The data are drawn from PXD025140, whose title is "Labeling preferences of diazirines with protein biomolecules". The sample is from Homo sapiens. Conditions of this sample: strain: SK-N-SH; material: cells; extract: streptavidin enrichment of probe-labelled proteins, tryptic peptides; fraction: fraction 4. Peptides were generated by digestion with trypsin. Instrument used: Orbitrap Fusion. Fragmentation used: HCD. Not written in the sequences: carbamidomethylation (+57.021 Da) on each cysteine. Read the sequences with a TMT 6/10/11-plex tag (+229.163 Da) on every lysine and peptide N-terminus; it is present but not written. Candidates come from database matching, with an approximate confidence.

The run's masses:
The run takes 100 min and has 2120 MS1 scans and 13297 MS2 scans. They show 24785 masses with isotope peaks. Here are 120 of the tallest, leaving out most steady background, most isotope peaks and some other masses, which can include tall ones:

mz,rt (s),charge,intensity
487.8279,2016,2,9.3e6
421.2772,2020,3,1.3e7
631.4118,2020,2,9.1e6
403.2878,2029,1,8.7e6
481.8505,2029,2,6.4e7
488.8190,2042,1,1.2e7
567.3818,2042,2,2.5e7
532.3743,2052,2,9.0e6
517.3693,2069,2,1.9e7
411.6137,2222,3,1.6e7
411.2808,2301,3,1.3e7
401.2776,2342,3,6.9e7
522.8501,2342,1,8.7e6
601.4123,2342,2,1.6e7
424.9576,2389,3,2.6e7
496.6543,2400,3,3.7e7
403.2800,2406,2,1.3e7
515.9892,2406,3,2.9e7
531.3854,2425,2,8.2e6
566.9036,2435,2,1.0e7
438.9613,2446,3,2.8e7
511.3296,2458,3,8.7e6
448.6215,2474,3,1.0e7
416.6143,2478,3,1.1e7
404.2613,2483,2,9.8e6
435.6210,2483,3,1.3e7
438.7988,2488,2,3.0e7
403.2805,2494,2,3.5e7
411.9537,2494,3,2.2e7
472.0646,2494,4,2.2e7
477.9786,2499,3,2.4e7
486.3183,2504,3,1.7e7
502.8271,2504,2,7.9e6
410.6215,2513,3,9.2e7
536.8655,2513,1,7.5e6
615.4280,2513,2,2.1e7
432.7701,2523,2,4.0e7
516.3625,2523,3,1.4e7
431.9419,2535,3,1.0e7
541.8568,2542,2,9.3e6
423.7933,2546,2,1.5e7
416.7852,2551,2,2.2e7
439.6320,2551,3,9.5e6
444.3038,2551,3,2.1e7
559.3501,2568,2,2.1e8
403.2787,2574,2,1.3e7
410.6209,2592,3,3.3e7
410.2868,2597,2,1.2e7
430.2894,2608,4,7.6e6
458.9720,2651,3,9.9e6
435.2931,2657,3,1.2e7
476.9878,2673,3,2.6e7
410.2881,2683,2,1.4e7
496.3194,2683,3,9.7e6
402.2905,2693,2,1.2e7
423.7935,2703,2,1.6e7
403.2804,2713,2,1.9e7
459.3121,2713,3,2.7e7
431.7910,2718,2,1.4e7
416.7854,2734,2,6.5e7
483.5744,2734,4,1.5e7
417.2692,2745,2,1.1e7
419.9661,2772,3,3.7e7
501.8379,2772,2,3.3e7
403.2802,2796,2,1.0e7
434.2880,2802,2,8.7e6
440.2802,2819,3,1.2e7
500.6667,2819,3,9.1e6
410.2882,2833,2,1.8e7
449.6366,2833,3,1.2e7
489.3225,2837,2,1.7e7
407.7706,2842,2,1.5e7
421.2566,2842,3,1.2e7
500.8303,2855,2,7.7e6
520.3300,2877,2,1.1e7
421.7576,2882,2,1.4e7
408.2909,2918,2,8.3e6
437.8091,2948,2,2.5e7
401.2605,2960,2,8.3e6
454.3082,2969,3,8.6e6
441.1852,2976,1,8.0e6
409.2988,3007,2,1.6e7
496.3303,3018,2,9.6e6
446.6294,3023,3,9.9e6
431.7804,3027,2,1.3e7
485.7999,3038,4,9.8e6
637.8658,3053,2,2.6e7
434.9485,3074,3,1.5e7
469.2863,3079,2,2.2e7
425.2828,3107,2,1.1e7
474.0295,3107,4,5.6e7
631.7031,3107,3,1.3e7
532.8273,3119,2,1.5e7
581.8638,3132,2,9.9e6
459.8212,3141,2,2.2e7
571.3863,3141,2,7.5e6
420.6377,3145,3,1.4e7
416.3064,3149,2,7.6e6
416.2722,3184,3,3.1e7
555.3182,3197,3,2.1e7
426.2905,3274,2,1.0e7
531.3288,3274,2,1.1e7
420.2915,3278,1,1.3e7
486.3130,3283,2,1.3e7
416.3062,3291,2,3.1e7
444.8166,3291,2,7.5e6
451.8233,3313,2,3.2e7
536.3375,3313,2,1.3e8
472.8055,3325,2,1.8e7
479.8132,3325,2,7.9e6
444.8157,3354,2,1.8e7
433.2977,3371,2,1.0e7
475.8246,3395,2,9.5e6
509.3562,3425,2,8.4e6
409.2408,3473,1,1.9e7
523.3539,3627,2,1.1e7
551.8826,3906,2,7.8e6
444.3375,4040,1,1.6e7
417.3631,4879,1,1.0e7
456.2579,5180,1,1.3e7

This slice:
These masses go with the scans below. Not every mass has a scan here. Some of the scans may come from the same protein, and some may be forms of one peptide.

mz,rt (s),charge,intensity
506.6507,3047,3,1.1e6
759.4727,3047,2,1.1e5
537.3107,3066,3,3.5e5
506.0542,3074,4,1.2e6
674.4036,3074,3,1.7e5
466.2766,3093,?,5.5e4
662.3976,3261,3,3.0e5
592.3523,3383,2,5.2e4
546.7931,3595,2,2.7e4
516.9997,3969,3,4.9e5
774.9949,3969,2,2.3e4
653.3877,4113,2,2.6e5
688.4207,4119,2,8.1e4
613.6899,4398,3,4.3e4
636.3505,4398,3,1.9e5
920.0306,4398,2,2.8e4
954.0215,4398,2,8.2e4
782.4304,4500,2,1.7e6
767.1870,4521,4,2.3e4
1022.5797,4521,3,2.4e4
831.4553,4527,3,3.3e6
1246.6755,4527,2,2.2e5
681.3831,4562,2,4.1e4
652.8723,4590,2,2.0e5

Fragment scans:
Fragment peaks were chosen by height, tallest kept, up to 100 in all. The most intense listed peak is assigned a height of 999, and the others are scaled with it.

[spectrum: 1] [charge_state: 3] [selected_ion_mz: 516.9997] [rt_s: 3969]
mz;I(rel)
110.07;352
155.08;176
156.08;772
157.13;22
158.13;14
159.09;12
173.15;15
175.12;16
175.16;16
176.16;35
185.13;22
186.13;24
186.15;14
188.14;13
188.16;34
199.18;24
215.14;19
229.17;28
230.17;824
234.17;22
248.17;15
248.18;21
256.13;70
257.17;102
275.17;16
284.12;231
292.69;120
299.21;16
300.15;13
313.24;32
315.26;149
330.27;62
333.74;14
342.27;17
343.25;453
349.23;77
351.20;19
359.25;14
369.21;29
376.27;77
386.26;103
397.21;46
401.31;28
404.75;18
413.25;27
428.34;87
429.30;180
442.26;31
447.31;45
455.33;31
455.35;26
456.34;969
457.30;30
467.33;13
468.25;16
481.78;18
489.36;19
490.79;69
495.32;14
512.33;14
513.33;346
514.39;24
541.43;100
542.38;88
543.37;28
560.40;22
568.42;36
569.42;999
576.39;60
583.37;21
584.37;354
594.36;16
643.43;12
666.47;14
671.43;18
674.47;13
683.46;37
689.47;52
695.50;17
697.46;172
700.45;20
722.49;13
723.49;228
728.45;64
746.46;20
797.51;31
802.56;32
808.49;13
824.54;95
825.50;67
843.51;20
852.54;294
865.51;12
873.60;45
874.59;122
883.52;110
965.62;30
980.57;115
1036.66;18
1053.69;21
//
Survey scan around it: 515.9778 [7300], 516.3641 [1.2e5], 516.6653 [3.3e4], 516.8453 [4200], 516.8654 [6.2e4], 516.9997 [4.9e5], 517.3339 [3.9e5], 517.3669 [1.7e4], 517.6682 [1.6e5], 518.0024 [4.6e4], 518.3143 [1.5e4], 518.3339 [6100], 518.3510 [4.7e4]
First choice: LLLPGELAKH, very high
From: Histone H2B type 1-L (H2BC13, Q99880) (or a close relative)
Peak labels:
* 156.08 = y1 +H
* 513.33 = y2 +K
* 257.17 = y2++
* 584.37 = y3 +A
* 292.69 = y3++
* 697.46 = y4 +L
* 349.23 = y4++
* 883.52 = y6 +GE
* 442.26 = y6++
* 980.57 = y7 +P
* 490.79 = y7++
* 343.25 = b1 +L
* 456.34 = b2 +L
* 569.42 = b3 +L
* 666.47 = b4 +P
* 723.49 = b5 +G
* 852.54 = b6 +E
* 965.62 = b7 +L
* 1036.66 = b8 +A
* 495.32 = y2-H2O
* 808.49 = y5-H2O
* 404.75 = y5-H2O++
* 865.51 = y6-H2O
* 481.78 = y7-H2O++
* 315.26 = a1
* 428.34 = a2
* 541.43 = a3
* 695.50 = a5
* 824.54 = a6
* 155.08 = internal-PG
* 157.13 = internal-LA-CO
* 185.13 = internal-LA
* 284.12 = internal-PGE
* 300.15 = internal-GEL
* 397.21 = internal-LPGE
* 401.31 = internal-AK-CO
* 429.30 = internal-AK
* 468.25 = internal-PGELA
* 542.38 = internal-LAK
* 671.43 = internal-ELAK
* 825.50 = internal-PGELAK
* 110.07 = imm H
* 230.17 = cleaved tag

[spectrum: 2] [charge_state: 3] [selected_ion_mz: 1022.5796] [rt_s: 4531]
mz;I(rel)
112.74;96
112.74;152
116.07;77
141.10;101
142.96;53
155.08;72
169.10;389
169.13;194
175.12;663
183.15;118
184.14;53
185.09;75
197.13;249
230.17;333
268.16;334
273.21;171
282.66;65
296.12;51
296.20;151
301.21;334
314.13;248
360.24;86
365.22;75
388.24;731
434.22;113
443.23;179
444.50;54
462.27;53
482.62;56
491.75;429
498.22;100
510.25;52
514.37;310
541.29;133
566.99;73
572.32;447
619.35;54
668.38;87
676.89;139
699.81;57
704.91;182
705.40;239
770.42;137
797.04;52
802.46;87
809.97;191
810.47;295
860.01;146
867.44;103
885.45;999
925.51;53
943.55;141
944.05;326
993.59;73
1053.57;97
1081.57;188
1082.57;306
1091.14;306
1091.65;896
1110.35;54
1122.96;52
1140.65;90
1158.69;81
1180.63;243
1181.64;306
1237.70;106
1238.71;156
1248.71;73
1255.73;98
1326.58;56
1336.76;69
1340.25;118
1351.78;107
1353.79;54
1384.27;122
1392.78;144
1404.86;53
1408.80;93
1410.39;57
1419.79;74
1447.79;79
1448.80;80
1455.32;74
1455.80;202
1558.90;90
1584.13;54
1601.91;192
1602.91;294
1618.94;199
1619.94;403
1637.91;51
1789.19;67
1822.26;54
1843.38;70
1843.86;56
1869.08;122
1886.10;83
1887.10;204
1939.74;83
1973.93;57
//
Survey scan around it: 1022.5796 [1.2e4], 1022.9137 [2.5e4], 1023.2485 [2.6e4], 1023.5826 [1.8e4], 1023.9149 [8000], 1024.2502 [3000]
First choice: ASPSPTDPVVPAVPIGPPPAGFRDILLR, high
From: Pyruvate carboxylase, mitochondrial (PC, P11498)
Peak labels:
* 175.12 = y1 +R
* 514.37 = y4 +ILL
* 1351.78 = y12
* 1408.80 = y13 +G
* 704.91 = y13++
* 1618.94 = y15 +PI
* 809.97 = y15++
* 1886.10 = y18 +PAV
* 943.55 = y18++
* 1091.14 = y21++ +PVV
* 301.21 = b1 +A
* 388.24 = b2 +S
* 572.32 = b4 +PS
* 770.42 = b6 +PT
* 885.45 = b7 +D
* 1081.57 = b9 +PV
* 1180.63 = b10 +V
* 1447.79 = b13 +PAV
* 1140.65 = y10-NH3
* 1237.70 = y11-NH3
* 619.35 = y11-NH3++
* 1601.91 = y15-NH3
* 1869.08 = y18-NH3
* 1238.71 = y24-H2O++
* 867.44 = b7-H2O
* 273.21 = a1
* 360.24 = a2
* 1053.57 = a9
* 1419.79 = a13
* 268.16 = internal-VPA
* 296.12 = internal-PTD-H2O
* 296.20 = internal-PVV
* 314.13 = internal-PTD
* 365.22 = internal-PAVP
* 462.27 = internal-PIGPP
* 498.22 = internal-PSPTD
* 510.25 = internal-PTDPV
* 230.17 = cleaved tag
* 705.40 = y13++ M+1
* 810.47 = y15++ M+1
* 1181.64 = b10 M+1
* 1448.80 = b13 M+1
* 1602.91 = y15-NH3 M+1

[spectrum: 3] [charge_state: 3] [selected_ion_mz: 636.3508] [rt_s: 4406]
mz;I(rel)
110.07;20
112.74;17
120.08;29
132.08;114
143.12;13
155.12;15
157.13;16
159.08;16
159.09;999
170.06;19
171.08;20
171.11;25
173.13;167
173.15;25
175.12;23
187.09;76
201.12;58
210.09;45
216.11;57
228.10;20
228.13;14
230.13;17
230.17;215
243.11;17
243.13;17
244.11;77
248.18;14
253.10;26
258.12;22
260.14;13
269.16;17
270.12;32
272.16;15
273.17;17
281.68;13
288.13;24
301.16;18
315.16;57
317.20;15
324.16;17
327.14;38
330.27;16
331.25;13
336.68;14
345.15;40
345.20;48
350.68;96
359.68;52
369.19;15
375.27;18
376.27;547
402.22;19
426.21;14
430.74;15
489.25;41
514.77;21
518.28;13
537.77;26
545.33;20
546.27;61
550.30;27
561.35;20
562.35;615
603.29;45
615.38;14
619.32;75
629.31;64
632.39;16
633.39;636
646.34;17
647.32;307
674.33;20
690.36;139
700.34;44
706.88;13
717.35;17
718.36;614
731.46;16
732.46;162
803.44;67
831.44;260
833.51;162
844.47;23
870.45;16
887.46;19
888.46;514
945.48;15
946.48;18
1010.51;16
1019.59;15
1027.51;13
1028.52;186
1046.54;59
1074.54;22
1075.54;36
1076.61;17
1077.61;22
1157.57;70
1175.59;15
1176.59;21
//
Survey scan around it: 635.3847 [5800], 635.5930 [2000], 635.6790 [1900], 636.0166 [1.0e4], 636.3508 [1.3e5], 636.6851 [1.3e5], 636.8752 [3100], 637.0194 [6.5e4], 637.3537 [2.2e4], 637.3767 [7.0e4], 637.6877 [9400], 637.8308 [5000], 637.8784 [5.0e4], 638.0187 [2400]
First choice: DGSGTALGWTVAWK, very high
From: Streptavidin (P22629, Streptomyces avidinii), a common contaminant
Peak labels:
* 376.27 = y1 +K
* 562.35 = y2 +W
* 281.68 = y2++
* 633.39 = y3 +A
* 317.20 = y3++
* 732.46 = y4 +V
* 833.51 = y5 +T
* 1019.59 = y6 +W
* 1076.61 = y7 +G
* 345.20 = b1 +D
* 402.22 = b2 +G
* 489.25 = b3 +S
* 546.27 = b4 +G
* 647.32 = b5 +T
* 718.36 = b6 +A
* 831.44 = b7 +L
* 888.46 = b8 +G
* 1074.54 = b9 +W
* 1175.59 = b10 +T
* 545.33 = y2-NH3
* 273.17 = y2-NH3++
* 615.38 = y3-H2O
* 629.31 = b5-H2O
* 700.34 = b6-H2O
* 870.45 = b8-H2O
* 1157.57 = b10-H2O
* 518.28 = a4
* 619.32 = a5
* 690.36 = a6
* 803.44 = a7
* 1046.54 = a9
* 143.12 = internal-LG-CO
* 159.08 = internal-GT
* 171.11 = internal-LG
* 173.13 = internal-TV-CO
* 201.12 = internal-TV
* 216.11 = internal-GW-CO
* 230.13 = internal-AW-CO
* 244.11 = internal-GW
* 258.12 = internal-AW
* 260.14 = internal-WT-CO
* 270.12 = internal-WT-H2O
* 272.16 = internal-TVA
* 288.13 = internal-WT
* 327.14 = internal-GWT-H2O
* 345.15 = internal-GWT
* 159.09 = imm W
* 230.17 = cleaved tag
* 1077.61 = y7 M+1
* 1176.59 = b10 M+1

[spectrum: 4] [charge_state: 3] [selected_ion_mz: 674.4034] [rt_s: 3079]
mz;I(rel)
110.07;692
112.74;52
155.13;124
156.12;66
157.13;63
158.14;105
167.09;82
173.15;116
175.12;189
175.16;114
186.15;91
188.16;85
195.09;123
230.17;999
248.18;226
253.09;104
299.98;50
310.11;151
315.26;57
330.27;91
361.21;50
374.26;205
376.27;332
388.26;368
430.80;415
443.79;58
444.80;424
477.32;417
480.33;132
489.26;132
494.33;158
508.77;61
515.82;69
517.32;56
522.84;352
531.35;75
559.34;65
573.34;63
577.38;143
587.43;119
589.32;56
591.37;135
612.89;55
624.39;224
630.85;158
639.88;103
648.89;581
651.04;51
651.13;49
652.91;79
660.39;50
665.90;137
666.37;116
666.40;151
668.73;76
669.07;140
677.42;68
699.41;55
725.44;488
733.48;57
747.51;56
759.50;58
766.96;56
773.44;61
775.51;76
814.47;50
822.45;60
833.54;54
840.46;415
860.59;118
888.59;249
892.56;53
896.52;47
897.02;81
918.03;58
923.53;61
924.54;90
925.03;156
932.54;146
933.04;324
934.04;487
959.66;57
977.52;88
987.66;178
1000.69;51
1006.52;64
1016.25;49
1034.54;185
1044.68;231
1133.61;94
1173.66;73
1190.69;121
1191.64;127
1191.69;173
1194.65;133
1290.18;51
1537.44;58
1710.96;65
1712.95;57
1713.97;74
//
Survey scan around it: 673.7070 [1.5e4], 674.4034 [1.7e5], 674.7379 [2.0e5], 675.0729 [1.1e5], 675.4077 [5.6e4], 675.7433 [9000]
First choice: KSTLVGHDTFTK, very high
From: Streptavidin (P22629, Streptomyces avidinii), a common contaminant
Peak labels:
* 376.27 = y1 +K
* 477.32 = y2 +T
* 624.39 = y3 +F
* 725.44 = y4 +T
* 840.46 = y5 +D
* 977.52 = y6 +H
* 489.26 = y6++
* 1034.54 = y7 +G
* 1133.61 = y8 +V
* 587.43 = b1 +K
* 775.51 = b3 +ST
* 388.26 = b3++
* 888.59 = b4 +L
* 444.80 = b4++
* 987.66 = b5 +V
* 494.33 = b5++
* 1044.68 = b6 +G
* 522.84 = b6++
* 591.37 = b7++ +H
* 648.89 = b8++ +D
* 699.41 = b9++ +T
* 822.45 = y5-H2O
* 508.77 = y7-H2O++
* 639.88 = b8-H2O++
* 814.47 = b11-H2O++
* 747.51 = a3
* 860.59 = a4
* 959.66 = a5
* 668.73 = precursor-NH3+++
* 167.09 = internal-GH-CO
* 195.09 = internal-GH
* 253.09 = internal-HD
* 310.11 = internal-GHD
* 110.07 = imm H
* 230.17 = cleaved tag
* 669.07 = precursor-NH3+++ M+1

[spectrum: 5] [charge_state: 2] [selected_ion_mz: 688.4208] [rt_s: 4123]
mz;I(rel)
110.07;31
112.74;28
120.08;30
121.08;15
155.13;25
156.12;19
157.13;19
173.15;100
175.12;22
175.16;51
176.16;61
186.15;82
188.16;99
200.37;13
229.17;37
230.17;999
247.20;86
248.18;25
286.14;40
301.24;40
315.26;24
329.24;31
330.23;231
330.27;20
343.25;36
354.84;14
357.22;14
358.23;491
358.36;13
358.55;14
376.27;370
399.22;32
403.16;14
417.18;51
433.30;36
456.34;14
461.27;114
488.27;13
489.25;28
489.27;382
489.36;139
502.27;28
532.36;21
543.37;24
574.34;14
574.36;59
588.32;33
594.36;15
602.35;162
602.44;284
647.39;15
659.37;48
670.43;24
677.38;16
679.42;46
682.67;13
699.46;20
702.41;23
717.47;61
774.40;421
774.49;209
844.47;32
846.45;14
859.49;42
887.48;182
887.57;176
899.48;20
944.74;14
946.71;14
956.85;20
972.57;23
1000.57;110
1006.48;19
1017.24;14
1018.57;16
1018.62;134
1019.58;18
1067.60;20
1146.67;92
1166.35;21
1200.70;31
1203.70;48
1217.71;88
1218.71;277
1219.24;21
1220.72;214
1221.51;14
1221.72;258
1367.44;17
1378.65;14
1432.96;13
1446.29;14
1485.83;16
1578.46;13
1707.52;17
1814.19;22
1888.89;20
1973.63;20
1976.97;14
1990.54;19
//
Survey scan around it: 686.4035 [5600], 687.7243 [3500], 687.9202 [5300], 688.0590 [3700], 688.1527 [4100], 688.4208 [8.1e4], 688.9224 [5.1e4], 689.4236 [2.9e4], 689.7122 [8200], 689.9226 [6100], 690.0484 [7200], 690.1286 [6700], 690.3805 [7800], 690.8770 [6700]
First choice: QMLGDLIK, very high
From: Pyruvate carboxylase, mitochondrial (PC, P11498)
Peak labels:
* 376.27 = y1 +K
* 489.36 = y2 +I
* 602.44 = y3 +L
* 717.47 = y4 +D
* 774.49 = y5 +G
* 887.57 = y6 +L
* 1018.62 = y7 +M
* 358.23 = b1 +Q
* 489.27 = b2 +M
* 602.35 = b3 +L
* 659.37 = b4 +G
* 774.40 = b5 +D
* 887.48 = b6 +L
* 1000.57 = b7 +I
* 699.46 = y4-H2O
* 330.23 = a1
* 461.27 = a2
* 574.36 = a3
* 859.49 = a6
* 972.57 = a7
* 679.42 = precursor-H2O++
* 286.14 = internal-LGD
* 399.22 = internal-LGDL
* 417.18 = internal-MLGD
* 230.17 = cleaved tag

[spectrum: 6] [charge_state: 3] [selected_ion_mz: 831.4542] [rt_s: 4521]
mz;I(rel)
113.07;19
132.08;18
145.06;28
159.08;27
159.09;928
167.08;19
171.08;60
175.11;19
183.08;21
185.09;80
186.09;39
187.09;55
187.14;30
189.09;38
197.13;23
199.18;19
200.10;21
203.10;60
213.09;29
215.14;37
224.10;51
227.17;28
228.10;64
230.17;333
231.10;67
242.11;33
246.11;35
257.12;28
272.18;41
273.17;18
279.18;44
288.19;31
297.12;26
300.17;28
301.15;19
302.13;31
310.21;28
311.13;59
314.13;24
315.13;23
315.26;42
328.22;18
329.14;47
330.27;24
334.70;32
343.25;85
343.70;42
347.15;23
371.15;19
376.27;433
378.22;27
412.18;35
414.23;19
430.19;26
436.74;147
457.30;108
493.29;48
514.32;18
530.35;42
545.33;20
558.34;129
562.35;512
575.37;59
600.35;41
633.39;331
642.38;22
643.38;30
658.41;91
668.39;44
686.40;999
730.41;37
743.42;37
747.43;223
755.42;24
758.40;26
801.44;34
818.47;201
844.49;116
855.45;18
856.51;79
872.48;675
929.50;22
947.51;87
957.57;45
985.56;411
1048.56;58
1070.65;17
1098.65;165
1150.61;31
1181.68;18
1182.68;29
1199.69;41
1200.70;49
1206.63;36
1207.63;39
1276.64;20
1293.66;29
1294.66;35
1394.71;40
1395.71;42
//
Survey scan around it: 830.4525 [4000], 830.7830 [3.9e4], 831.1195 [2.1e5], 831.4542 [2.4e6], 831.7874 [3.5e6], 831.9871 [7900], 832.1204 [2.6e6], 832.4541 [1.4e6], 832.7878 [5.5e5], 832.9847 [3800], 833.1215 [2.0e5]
First choice: INTQWLLTSGTTEANAWK, very high
From: Streptavidin (P22629, Streptomyces avidinii), a common contaminant
Peak labels:
* 376.27 = y1 +K
* 562.35 = y2 +W
* 633.39 = y3 +A
* 747.43 = y4 +N
* 818.47 = y5 +A
* 947.51 = y6 +E
* 1048.56 = y7 +T
* 1206.63 = y9 +GT
* 1293.66 = y10 +S
* 1394.71 = y11 +T
* 343.25 = b1 +I
* 457.30 = b2 +N
* 558.34 = b3 +T
* 686.40 = b4 +Q
* 872.48 = b5 +W
* 985.56 = b6 +L
* 1098.65 = b7 +L
* 1199.69 = b8 +T
* 545.33 = y2-NH3
* 273.17 = y2-NH3++
* 730.41 = y4-NH3
* 801.44 = y5-NH3
* 929.50 = y6-H2O
* 1276.64 = y10-NH3
* 668.39 = b4-H2O
* 855.45 = b5-NH3
* 1181.68 = b8-H2O
* 315.26 = a1
* 530.35 = a3
* 658.41 = a4
* 844.49 = a5
* 957.57 = a6
* 1070.65 = a7
* 145.06 = internal-SG
* 159.08 = internal-GT
* 171.08 = internal-TS-H2O
* 175.11 = internal-TT-CO
* 185.09 = internal-TT-H2O
* 186.09 = internal-AN
* 187.14 = internal-LT-CO
* 189.09 = internal-TS
* 197.13 = internal-LT-H2O
* 199.18 = internal-LL-CO
* 203.10 = internal-TT
* 213.09 = internal-TE-H2O
* 215.14 = internal-LT
* 227.17 = internal-LL
* 228.10 = internal-TSG-H2O
* 231.10 = internal-TE
* 246.11 = internal-TSG
* 257.12 = internal-ANA
* 272.18 = internal-WL-CO
* 297.12 = internal-EAN-H2O
* 300.17 = internal-WL
* 302.13 = internal-TEA
* 310.21 = internal-LLT-H2O
* 315.13 = internal-EAN
* 328.22 = internal-LLT
* 347.15 = internal-TSGT
* 159.09 = imm W
* 230.17 = cleaved tag
* 1200.70 = b8 M+1
* 1207.63 = y9 M+1
* 1294.66 = y10 M+1
* 1395.71 = y11 M+1

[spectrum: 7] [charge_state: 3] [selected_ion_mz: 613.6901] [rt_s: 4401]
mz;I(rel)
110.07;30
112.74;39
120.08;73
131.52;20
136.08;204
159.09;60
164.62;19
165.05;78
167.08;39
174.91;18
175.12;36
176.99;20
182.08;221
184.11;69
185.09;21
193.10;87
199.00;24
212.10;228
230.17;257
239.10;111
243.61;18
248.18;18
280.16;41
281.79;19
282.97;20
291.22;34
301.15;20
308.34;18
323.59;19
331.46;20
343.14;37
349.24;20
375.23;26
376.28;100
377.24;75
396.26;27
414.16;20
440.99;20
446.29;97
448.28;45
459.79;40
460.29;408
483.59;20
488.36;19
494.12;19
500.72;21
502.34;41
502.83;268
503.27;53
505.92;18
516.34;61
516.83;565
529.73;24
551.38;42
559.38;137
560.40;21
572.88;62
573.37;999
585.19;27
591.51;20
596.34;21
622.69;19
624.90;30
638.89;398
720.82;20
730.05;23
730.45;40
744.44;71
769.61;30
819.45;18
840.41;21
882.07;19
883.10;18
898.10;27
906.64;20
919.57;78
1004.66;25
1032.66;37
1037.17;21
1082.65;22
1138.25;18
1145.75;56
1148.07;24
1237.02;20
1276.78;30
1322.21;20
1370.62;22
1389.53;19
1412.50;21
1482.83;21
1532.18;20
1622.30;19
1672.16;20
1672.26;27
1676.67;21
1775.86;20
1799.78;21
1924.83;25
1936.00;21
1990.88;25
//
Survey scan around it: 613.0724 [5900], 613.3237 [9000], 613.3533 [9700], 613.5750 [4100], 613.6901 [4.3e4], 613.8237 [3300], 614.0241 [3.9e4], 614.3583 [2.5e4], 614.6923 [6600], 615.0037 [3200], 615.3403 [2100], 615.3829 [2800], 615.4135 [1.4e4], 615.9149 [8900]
First choice: FKGQILMPNIGY, very high
From: Large ribosomal subunit protein eL32 (RPL32, P62910)
Peak labels:
* 182.08 = y1 +Y
* 239.10 = y2 +G
* 377.24 = b1 +F
* 396.26 = b3++ +KG
* 919.57 = b4 +Q
* 460.29 = b4++
* 1032.66 = b5 +I
* 516.83 = b5++
* 1145.75 = b6 +L
* 573.37 = b6++
* 1276.78 = b7 +M
* 638.89 = b7++
* 744.44 = b9++ +PN
* 349.24 = a1
* 1004.66 = a5
* 184.11 = internal-PN-CO
* 212.10 = internal-PN
* 343.14 = internal-MPN
* 120.08 = imm F
* 136.08 = imm Y
* 230.17 = cleaved tag

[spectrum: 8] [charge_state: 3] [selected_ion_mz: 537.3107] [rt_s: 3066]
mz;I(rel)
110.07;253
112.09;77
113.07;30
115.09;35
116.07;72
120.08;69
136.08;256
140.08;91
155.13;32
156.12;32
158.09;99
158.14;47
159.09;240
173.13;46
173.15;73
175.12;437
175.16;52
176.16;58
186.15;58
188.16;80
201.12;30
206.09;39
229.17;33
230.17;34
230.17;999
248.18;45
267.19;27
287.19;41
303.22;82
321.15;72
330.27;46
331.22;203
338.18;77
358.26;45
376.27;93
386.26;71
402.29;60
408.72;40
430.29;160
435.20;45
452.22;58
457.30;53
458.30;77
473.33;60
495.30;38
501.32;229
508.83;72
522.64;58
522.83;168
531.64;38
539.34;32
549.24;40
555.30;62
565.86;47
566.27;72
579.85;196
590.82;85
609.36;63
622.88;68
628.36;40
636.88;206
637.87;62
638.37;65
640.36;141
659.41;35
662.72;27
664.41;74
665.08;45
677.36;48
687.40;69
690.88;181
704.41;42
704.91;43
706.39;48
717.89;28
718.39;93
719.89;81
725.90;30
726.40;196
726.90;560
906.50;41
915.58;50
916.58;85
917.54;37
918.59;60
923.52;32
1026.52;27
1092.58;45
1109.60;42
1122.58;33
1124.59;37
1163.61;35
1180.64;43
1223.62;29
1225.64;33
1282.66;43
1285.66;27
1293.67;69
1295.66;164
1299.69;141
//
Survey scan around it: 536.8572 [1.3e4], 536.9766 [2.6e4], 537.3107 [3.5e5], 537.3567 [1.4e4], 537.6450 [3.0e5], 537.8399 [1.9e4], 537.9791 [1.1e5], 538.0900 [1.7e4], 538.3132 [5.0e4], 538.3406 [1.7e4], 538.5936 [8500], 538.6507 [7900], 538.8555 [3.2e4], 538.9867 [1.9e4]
First choice: TVAWKNNYR, very high
From: Streptavidin (P22629, Streptomyces avidinii), a common contaminant
Peak labels:
* 175.12 = y1 +R
* 338.18 = y2 +Y
* 452.22 = y3 +N
* 566.27 = y4 +N
* 923.52 = y5 +K
* 1109.60 = y6 +W
* 555.30 = y6++
* 1180.64 = y7 +A
* 590.82 = y7++
* 640.36 = y8++ +V
* 331.22 = b1 +T
* 430.29 = b2 +V
* 501.32 = b3 +A
* 687.40 = b4 +W
* 522.83 = b5++ +K
* 579.85 = b6++ +N
* 636.88 = b7++ +N
* 158.09 = y1-NH3
* 321.15 = y2-NH3
* 435.20 = y3-NH3
* 549.24 = y4-NH3
* 906.50 = y5-NH3
* 1092.58 = y6-NH3
* 1163.61 = y7-NH3
* 628.36 = b7-NH3++
* 303.22 = a1
* 402.29 = a2
* 473.33 = a3
* 659.41 = a4
* 531.64 = precursor-NH3+++
* 112.09 = imm R-NH3
* 136.08 = imm Y
* 159.09 = imm W
* 230.17 = cleaved tag

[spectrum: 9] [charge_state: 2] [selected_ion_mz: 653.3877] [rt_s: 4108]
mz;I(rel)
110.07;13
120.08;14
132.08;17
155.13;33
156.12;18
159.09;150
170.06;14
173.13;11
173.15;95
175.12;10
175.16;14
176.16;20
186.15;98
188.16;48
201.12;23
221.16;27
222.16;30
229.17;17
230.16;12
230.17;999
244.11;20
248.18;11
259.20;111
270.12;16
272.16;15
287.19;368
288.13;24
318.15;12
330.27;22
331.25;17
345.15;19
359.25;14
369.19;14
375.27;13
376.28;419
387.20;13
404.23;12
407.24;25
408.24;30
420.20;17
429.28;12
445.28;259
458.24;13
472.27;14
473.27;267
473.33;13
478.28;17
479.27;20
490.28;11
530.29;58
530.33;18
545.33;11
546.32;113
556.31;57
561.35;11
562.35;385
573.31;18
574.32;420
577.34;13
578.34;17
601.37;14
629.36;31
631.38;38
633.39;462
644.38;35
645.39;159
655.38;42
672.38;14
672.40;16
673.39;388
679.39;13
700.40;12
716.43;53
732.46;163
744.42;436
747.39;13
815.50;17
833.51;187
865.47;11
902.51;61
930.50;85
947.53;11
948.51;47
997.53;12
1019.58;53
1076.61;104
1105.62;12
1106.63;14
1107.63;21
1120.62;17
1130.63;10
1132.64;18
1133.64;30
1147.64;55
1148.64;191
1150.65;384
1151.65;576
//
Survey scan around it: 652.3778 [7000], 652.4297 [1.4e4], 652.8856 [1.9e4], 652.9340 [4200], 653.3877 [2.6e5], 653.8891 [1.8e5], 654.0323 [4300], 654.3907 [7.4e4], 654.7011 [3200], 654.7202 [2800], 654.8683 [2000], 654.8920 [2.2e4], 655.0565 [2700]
Compared with scan 3, the neutral mass is about 601.27 Da lighter. The peaks in common include that scan's y1, y2, y3, y4, y5 and y6. Shifted by that mass: scan 3's b8 to 287.19 (b1 here), b9 to 473.27 (b2 here), b10 to 574.32 (b3 here).
First choice: GWTVAWK, very high
From: Streptavidin (P22629, Streptomyces avidinii), a common contaminant
Peak labels:
* 376.28 = y1 +K
* 562.35 = y2 +W
* 633.39 = y3 +A
* 732.46 = y4 +V
* 833.51 = y5 +T
* 1019.58 = y6 +W
* 287.19 = b1 +G
* 473.27 = b2 +W
* 574.32 = b3 +T
* 673.39 = b4 +V
* 744.42 = b5 +A
* 930.50 = b6 +W
* 359.25 = y1-NH3
* 545.33 = y2-NH3
* 815.50 = y5-H2O
* 556.31 = b3-H2O
* 655.38 = b4-H2O
* 259.20 = a1
* 445.28 = a2
* 546.32 = a3
* 645.39 = a4
* 716.43 = a5
* 902.51 = a6
* 644.38 = precursor-H2O++
* 173.13 = internal-TV-CO
* 201.12 = internal-TV
* 270.12 = internal-WT-H2O
* 272.16 = internal-TVA
* 288.13 = internal-WT
* 369.19 = internal-WTV-H2O
* 387.20 = internal-WTV
* 458.24 = internal-WTVA
* 159.09 = imm W
* 230.17 = cleaved tag

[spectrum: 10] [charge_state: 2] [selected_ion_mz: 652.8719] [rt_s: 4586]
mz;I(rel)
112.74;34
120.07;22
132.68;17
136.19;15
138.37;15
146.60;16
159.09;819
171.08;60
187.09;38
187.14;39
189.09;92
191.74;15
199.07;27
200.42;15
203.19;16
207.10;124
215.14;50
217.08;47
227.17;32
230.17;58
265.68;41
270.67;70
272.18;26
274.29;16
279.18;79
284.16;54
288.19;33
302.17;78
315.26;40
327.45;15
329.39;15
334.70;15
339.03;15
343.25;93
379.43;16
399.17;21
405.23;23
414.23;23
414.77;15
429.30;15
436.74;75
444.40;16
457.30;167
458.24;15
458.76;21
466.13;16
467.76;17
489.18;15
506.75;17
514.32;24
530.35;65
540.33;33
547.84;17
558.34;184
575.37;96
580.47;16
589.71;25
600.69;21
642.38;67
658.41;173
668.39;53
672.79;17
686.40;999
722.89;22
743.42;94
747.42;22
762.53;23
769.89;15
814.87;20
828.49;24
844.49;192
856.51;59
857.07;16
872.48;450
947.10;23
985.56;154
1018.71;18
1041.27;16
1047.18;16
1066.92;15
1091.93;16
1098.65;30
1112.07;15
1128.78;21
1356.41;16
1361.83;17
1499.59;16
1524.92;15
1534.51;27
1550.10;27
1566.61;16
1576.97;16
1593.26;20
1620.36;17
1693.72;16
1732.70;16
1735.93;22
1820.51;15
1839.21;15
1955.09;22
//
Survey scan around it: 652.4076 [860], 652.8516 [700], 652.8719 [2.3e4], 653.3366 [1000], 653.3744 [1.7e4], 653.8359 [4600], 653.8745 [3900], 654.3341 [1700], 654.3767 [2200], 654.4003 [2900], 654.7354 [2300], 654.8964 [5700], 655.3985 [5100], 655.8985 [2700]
Relative to scan 6, this peptide measures about 1187.61 Da lighter. Recurring here: that scan's b1, b2, b3, b4, b5, b6 and b7. Moved by the same mass: scan 6's y11 to 207.10 (y2 here).
First choice: INTQWLLTS, very high
From: Streptavidin (P22629, Streptomyces avidinii), a common contaminant
Peak labels:
* 207.10 = y2 +TS
* 343.25 = b1 +I
* 457.30 = b2 +N
* 558.34 = b3 +T
* 686.40 = b4 +Q
* 872.48 = b5 +W
* 985.56 = b6 +L
* 1098.65 = b7 +L
* 189.09 = y2-H2O
* 302.17 = y3-H2O
* 540.33 = b3-H2O
* 668.39 = b4-H2O
* 315.26 = a1
* 429.30 = a2
* 530.35 = a3
* 658.41 = a4
* 844.49 = a5
* 187.14 = internal-LT-CO
* 215.14 = internal-LT
* 227.17 = internal-LL
* 159.09 = imm W
* 230.17 = cleaved tag

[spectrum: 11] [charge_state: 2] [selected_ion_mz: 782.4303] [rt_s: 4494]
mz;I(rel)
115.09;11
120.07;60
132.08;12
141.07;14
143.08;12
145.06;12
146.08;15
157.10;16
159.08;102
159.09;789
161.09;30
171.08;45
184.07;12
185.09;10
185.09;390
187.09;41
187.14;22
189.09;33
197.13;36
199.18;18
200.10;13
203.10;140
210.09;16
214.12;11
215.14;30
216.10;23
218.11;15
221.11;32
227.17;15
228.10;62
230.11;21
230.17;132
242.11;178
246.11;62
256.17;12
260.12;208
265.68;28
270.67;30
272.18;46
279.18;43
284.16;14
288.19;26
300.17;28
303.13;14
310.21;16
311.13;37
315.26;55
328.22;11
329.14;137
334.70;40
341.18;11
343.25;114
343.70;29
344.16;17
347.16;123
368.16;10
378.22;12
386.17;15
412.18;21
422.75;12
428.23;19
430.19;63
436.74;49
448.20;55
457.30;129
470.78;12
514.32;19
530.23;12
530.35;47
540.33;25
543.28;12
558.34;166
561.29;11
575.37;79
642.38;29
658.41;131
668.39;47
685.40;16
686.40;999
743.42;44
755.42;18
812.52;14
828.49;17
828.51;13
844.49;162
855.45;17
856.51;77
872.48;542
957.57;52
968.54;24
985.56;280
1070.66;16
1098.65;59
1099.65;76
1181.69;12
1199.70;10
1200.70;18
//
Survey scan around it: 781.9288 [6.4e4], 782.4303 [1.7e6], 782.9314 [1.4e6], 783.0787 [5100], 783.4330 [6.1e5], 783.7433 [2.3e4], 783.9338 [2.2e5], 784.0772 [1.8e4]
Relative to scan 10, this peptide measures about 259.12 Da heavier. The peaks in common include that scan's b1, b2, b3, b4, b5, b6 and b7.
First choice: INTQWLLTSGTT, very high
From: Streptavidin (P22629, Streptomyces avidinii), a common contaminant
Peak labels:
* 120.07 = y1 +T
* 221.11 = y2 +T
* 343.25 = b1 +I
* 457.30 = b2 +N
* 558.34 = b3 +T
* 686.40 = b4 +Q
* 872.48 = b5 +W
* 985.56 = b6 +L
* 1098.65 = b7 +L
* 1199.70 = b8 +T
* 203.10 = y2-H2O
* 260.12 = y3-H2O
* 347.16 = y4-H2O
* 448.20 = y5-H2O
* 561.29 = y6-H2O
* 540.33 = b3-H2O
* 668.39 = b4-H2O
* 855.45 = b5-NH3
* 968.54 = b6-NH3
* 1181.69 = b8-H2O
* 315.26 = a1
* 530.35 = a3
* 658.41 = a4
* 844.49 = a5
* 957.57 = a6
* 1070.66 = a7
* 141.07 = internal-GT-H2O
* 145.06 = internal-SG
* 159.08 = internal-GT
* 161.09 = internal-TS-CO
* 171.08 = internal-TS-H2O
* 187.14 = internal-LT-CO
* 189.09 = internal-TS
* 197.13 = internal-LT-H2O
* 199.18 = internal-LL-CO
* 215.14 = internal-LT
* 216.10 = internal-NT
* 227.17 = internal-LL
* 228.10 = internal-TSG-H2O
* 230.11 = internal-TQ
* 246.11 = internal-TSG
* 272.18 = internal-WL-CO
* 300.17 = internal-WL
* 310.21 = internal-LLT-H2O
* 328.22 = internal-LLT
* 344.16 = internal-NTQ
* 428.23 = internal-QWL
* 530.23 = internal-NTQW
* 159.09 = imm W
* 230.17 = cleaved tag
* 1099.65 = b7 M+1

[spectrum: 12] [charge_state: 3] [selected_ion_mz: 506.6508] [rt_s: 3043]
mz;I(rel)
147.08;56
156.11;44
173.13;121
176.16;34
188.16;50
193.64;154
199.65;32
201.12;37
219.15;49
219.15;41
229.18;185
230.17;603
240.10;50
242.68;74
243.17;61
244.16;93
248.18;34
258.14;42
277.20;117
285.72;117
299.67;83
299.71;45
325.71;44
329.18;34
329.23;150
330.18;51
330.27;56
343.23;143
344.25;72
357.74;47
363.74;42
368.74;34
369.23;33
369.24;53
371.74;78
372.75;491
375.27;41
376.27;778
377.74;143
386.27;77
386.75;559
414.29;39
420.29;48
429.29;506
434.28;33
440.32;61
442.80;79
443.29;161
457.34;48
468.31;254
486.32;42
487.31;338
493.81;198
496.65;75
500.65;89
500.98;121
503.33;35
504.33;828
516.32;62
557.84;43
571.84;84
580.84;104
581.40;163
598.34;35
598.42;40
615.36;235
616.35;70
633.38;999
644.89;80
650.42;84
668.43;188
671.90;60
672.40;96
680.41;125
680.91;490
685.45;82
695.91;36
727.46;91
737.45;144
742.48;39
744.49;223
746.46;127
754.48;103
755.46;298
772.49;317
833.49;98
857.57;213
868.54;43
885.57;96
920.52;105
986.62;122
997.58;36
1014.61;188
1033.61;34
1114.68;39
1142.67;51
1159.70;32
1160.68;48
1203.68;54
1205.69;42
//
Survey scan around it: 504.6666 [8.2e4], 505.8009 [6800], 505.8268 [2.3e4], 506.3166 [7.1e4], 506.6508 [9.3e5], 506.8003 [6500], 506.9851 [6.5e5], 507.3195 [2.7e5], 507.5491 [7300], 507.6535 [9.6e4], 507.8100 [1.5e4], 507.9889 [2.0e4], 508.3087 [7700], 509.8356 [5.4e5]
First choice: RVISSIEQK, moderate; RVLSSIEQK, very low
From: 14-3-3 protein gamma (YWHAG, P61981) (or a close relative)
Peak labels (first sequence):
* 376.27 = y1 +K
* 504.33 = y2 +Q
* 633.38 = y3 +E
* 746.46 = y4 +I
* 833.49 = y5 +S
* 920.52 = y6 +S
* 1033.61 = y7 +I
* 386.27 = b1 +R
* 193.64 = b1++
* 243.17 = b2++ +V
* 598.42 = b3 +I
* 299.71 = b3++
* 685.45 = b4 +S
* 343.23 = b4++
* 772.49 = b5 +S
* 386.75 = b5++
* 885.57 = b6 +I
* 443.29 = b6++
* 1014.61 = b7 +E
* 1142.67 = b8 +Q
* 571.84 = b8++
* 486.32 = y2-H2O
* 487.31 = y2-NH3
* 244.16 = y2-NH3++
* 615.36 = y3-H2O
* 616.35 = y3-NH3
* 557.84 = y8-H2O++
* 468.31 = b2-NH3
* 581.40 = b3-NH3
* 668.43 = b4-NH3
* 754.48 = b5-H2O
* 755.46 = b5-NH3
* 377.74 = b5-H2O++
* 868.54 = b6-NH3
* 434.28 = b6-H2O++
* 997.58 = b7-NH3
* 457.34 = a2
* 744.49 = a5
* 857.57 = a6
* 986.62 = a7
* 1114.68 = a8
* 500.65 = precursor-H2O+++
* 500.98 = precursor-NH3+++
* 173.13 = internal-IS-CO
* 201.12 = internal-IS
* 230.17 = cleaved tag

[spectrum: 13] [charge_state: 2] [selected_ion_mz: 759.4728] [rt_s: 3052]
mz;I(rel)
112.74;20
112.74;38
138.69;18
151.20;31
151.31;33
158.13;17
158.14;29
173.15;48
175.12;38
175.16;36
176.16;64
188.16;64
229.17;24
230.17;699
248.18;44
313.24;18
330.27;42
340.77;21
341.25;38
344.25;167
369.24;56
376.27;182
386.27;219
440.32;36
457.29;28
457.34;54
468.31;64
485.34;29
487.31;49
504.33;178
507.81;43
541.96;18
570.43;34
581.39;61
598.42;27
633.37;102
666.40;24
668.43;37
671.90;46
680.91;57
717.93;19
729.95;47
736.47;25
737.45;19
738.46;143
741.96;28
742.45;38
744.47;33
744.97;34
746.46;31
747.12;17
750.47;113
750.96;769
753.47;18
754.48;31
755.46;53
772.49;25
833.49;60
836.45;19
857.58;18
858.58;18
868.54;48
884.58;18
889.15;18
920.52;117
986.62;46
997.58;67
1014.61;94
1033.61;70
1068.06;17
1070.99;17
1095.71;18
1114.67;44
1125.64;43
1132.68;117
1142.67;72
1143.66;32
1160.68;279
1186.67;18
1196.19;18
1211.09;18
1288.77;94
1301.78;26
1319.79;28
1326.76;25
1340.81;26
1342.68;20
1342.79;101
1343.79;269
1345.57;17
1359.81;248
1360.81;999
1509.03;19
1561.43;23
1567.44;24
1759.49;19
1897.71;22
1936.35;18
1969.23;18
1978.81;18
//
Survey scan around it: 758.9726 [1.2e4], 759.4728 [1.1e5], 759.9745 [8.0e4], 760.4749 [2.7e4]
First choice: RVISSIEQK, moderate; RVLSSIEQK, very low
From: 14-3-3 protein gamma (YWHAG, P61981) (or a close relative)
Peak labels (first sequence):
* 376.27 = y1 +K
* 504.33 = y2 +Q
* 633.37 = y3 +E
* 746.46 = y4 +I
* 833.49 = y5 +S
* 920.52 = y6 +S
* 1033.61 = y7 +I
* 1132.68 = y8 +V
* 386.27 = b1 +R
* 485.34 = b2 +V
* 598.42 = b3 +I
* 772.49 = b5 +SS
* 1014.61 = b7 +IE
* 507.81 = b7++
* 1142.67 = b8 +Q
* 487.31 = y2-NH3
* 1114.67 = y8-H2O
* 468.31 = b2-NH3
* 581.39 = b3-NH3
* 668.43 = b4-NH3
* 754.48 = b5-H2O
* 755.46 = b5-NH3
* 868.54 = b6-NH3
* 997.58 = b7-NH3
* 1125.64 = b8-NH3
* 457.34 = a2
* 570.43 = a3
* 986.62 = a7
* 750.47 = precursor-H2O++
* 750.96 = precursor-NH3++
* 230.17 = cleaved tag
* 1143.66 = b8 M+1

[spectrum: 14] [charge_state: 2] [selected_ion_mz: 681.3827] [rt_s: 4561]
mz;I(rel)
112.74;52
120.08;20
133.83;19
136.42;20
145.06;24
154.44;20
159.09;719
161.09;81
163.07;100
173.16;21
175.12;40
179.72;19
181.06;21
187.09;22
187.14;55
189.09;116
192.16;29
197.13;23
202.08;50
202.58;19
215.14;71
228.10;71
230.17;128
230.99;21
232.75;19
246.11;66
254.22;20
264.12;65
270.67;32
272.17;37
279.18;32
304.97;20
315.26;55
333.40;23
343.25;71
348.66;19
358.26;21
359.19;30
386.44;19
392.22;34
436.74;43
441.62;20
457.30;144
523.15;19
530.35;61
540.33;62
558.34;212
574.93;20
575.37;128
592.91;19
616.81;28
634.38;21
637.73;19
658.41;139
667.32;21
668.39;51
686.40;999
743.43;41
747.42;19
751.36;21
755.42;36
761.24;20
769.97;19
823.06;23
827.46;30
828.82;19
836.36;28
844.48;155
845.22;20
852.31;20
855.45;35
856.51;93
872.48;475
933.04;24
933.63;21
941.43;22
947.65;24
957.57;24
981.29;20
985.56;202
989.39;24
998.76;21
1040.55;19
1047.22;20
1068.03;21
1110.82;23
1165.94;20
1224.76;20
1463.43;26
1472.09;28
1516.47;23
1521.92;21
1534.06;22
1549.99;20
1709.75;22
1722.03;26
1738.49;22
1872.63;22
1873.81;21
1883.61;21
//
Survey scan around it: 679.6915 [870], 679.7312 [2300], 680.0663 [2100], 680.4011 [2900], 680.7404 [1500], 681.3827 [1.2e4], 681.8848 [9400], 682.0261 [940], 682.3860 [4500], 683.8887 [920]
Relative to scan 10, the neutral mass is about 57.02 Da heavier. Shared peaks include that scan's b1, b2, b3, b4, b5 and b6. Moved by the same mass: scan 10's y2 to 264.12 (y3 here).
First choice: INTQWLLTSG, very high
From: Streptavidin (P22629, Streptomyces avidinii), a common contaminant
Peak labels:
* 163.07 = y2 +SG
* 264.12 = y3 +T
* 343.25 = b1 +I
* 457.30 = b2 +N
* 558.34 = b3 +T
* 686.40 = b4 +Q
* 872.48 = b5 +W
* 985.56 = b6 +L
* 145.06 = y2-H2O
* 246.11 = y3-H2O
* 359.19 = y4-H2O
* 540.33 = b3-H2O
* 668.39 = b4-H2O
* 855.45 = b5-NH3
* 315.26 = a1
* 530.35 = a3
* 658.41 = a4
* 844.48 = a5
* 957.57 = a6
* 161.09 = internal-TS-CO
* 187.14 = internal-LT-CO
* 189.09 = internal-TS
* 197.13 = internal-LT-H2O
* 215.14 = internal-LT
* 159.09 = imm W
* 230.17 = cleaved tag

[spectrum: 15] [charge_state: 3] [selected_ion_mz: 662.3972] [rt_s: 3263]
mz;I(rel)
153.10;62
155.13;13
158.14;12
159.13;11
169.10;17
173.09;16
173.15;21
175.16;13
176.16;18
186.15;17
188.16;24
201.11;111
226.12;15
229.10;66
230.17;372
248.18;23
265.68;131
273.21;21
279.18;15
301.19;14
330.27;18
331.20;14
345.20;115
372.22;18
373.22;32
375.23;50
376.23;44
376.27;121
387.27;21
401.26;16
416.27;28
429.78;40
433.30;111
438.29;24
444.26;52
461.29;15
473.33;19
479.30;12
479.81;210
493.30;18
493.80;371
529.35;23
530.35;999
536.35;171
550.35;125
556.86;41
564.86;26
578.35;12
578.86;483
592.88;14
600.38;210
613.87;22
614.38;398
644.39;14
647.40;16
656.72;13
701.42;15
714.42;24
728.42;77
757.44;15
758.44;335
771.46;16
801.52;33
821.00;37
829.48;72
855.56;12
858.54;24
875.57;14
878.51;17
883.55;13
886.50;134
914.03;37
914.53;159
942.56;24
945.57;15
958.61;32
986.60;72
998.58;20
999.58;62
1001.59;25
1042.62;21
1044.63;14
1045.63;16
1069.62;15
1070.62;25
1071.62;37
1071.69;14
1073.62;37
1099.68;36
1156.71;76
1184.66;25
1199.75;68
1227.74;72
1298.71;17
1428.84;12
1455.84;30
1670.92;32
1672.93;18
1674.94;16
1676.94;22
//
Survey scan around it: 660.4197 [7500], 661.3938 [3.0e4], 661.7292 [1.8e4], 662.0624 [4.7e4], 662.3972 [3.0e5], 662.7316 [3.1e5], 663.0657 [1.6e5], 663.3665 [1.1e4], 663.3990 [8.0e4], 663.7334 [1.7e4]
First choice: DVKGQIGAPMPGK, very high
From: Pyruvate carboxylase, mitochondrial (PC, P11498)
Peak labels:
* 376.27 = y1 +K
* 433.30 = y2 +G
* 530.35 = y3 +P
* 265.68 = y3++
* 331.20 = y4++ +M
* 758.44 = y5 +P
* 829.48 = y6 +A
* 886.50 = y7 +G
* 999.58 = y8 +I
* 1184.66 = y10 +GQ
* 771.46 = y11++ +K
* 821.00 = y12++ +V
* 345.20 = b1 +D
* 444.26 = b2 +V
* 801.52 = b3 +K
* 401.26 = b3++
* 858.54 = b4 +G
* 429.78 = b4++
* 986.60 = b5 +Q
* 493.80 = b5++
* 1099.68 = b6 +I
* 550.35 = b6++
* 1156.71 = b7 +G
* 578.86 = b7++
* 1227.74 = b8 +A
* 614.38 = b8++
* 1455.84 = b10 +PM
* 728.42 = b10++
* 416.27 = a2
* 958.61 = a5
* 1071.69 = a6
* 1199.75 = a8
* 656.72 = precursor-NH3+++
* 169.10 = internal-AP
* 201.11 = internal-PM-CO
* 226.12 = internal-GAP
* 229.10 = internal-PM
* 230.17 = cleaved tag

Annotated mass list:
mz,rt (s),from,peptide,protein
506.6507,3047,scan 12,RVISSIEQK (I or L uncertain),YWHAG (or a close relative)
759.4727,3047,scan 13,RVISSIEQK (I or L uncertain),YWHAG (or a close relative)
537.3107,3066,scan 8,TVAWKNNYR,"Streptavidin (P22629) of Streptomyces avidinii, a contaminant"
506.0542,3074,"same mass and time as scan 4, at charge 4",KSTLVGHDTFTK,"Streptavidin (P22629) of Streptomyces avidinii, a contaminant"
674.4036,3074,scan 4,KSTLVGHDTFTK,"Streptavidin (P22629) of Streptomyces avidinii, a contaminant"
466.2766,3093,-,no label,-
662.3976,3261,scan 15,DVKGQIGAPMPGK,PC
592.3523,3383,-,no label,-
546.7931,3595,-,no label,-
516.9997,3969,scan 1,LLLPGELAKH,H2BC13 (or a close relative)
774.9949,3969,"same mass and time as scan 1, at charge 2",LLLPGELAKH,H2BC13 (or a close relative)
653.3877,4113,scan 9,GWTVAWK,"Streptavidin (P22629) of Streptomyces avidinii, a contaminant"
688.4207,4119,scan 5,QMLGDLIK,PC
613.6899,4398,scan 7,FKGQILMPNIGY,RPL32
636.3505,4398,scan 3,DGSGTALGWTVAWK,"Streptavidin (P22629) of Streptomyces avidinii, a contaminant"
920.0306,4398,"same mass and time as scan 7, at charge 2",FKGQILMPNIGY,RPL32
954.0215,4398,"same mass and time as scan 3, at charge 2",DGSGTALGWTVAWK,"Streptavidin (P22629) of Streptomyces avidinii, a contaminant"
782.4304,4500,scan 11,INTQWLLTSGTT,"Streptavidin (P22629) of Streptomyces avidinii, a contaminant"
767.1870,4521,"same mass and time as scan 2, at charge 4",ASPSPTDPVVPAVPIGPPPAGFRDILLR,PC
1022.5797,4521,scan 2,ASPSPTDPVVPAVPIGPPPAGFRDILLR,PC
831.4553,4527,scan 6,INTQWLLTSGTTEANAWK,"Streptavidin (P22629) of Streptomyces avidinii, a contaminant"
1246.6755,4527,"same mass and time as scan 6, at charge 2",INTQWLLTSGTTEANAWK,"Streptavidin (P22629) of Streptomyces avidinii, a contaminant"
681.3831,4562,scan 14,INTQWLLTSG,"Streptavidin (P22629) of Streptomyces avidinii, a contaminant"
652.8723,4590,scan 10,INTQWLLTS,"Streptavidin (P22629) of Streptomyces avidinii, a contaminant"

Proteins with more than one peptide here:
- Scans 2, 5 and 15: 3 peptides of Pyruvate carboxylase, mitochondrial (PC, P11498). These scans cover residues 520-547, 899-906 and 1107-1119 of its 1178 residues.
- Scans 3, 4, 6, 8, 9, 10, 11 and 14: 8 peptides of Streptavidin (P22629, Streptomyces avidinii), a common contaminant. These scans cover residues 91-108 and 128-156 of its 183 residues.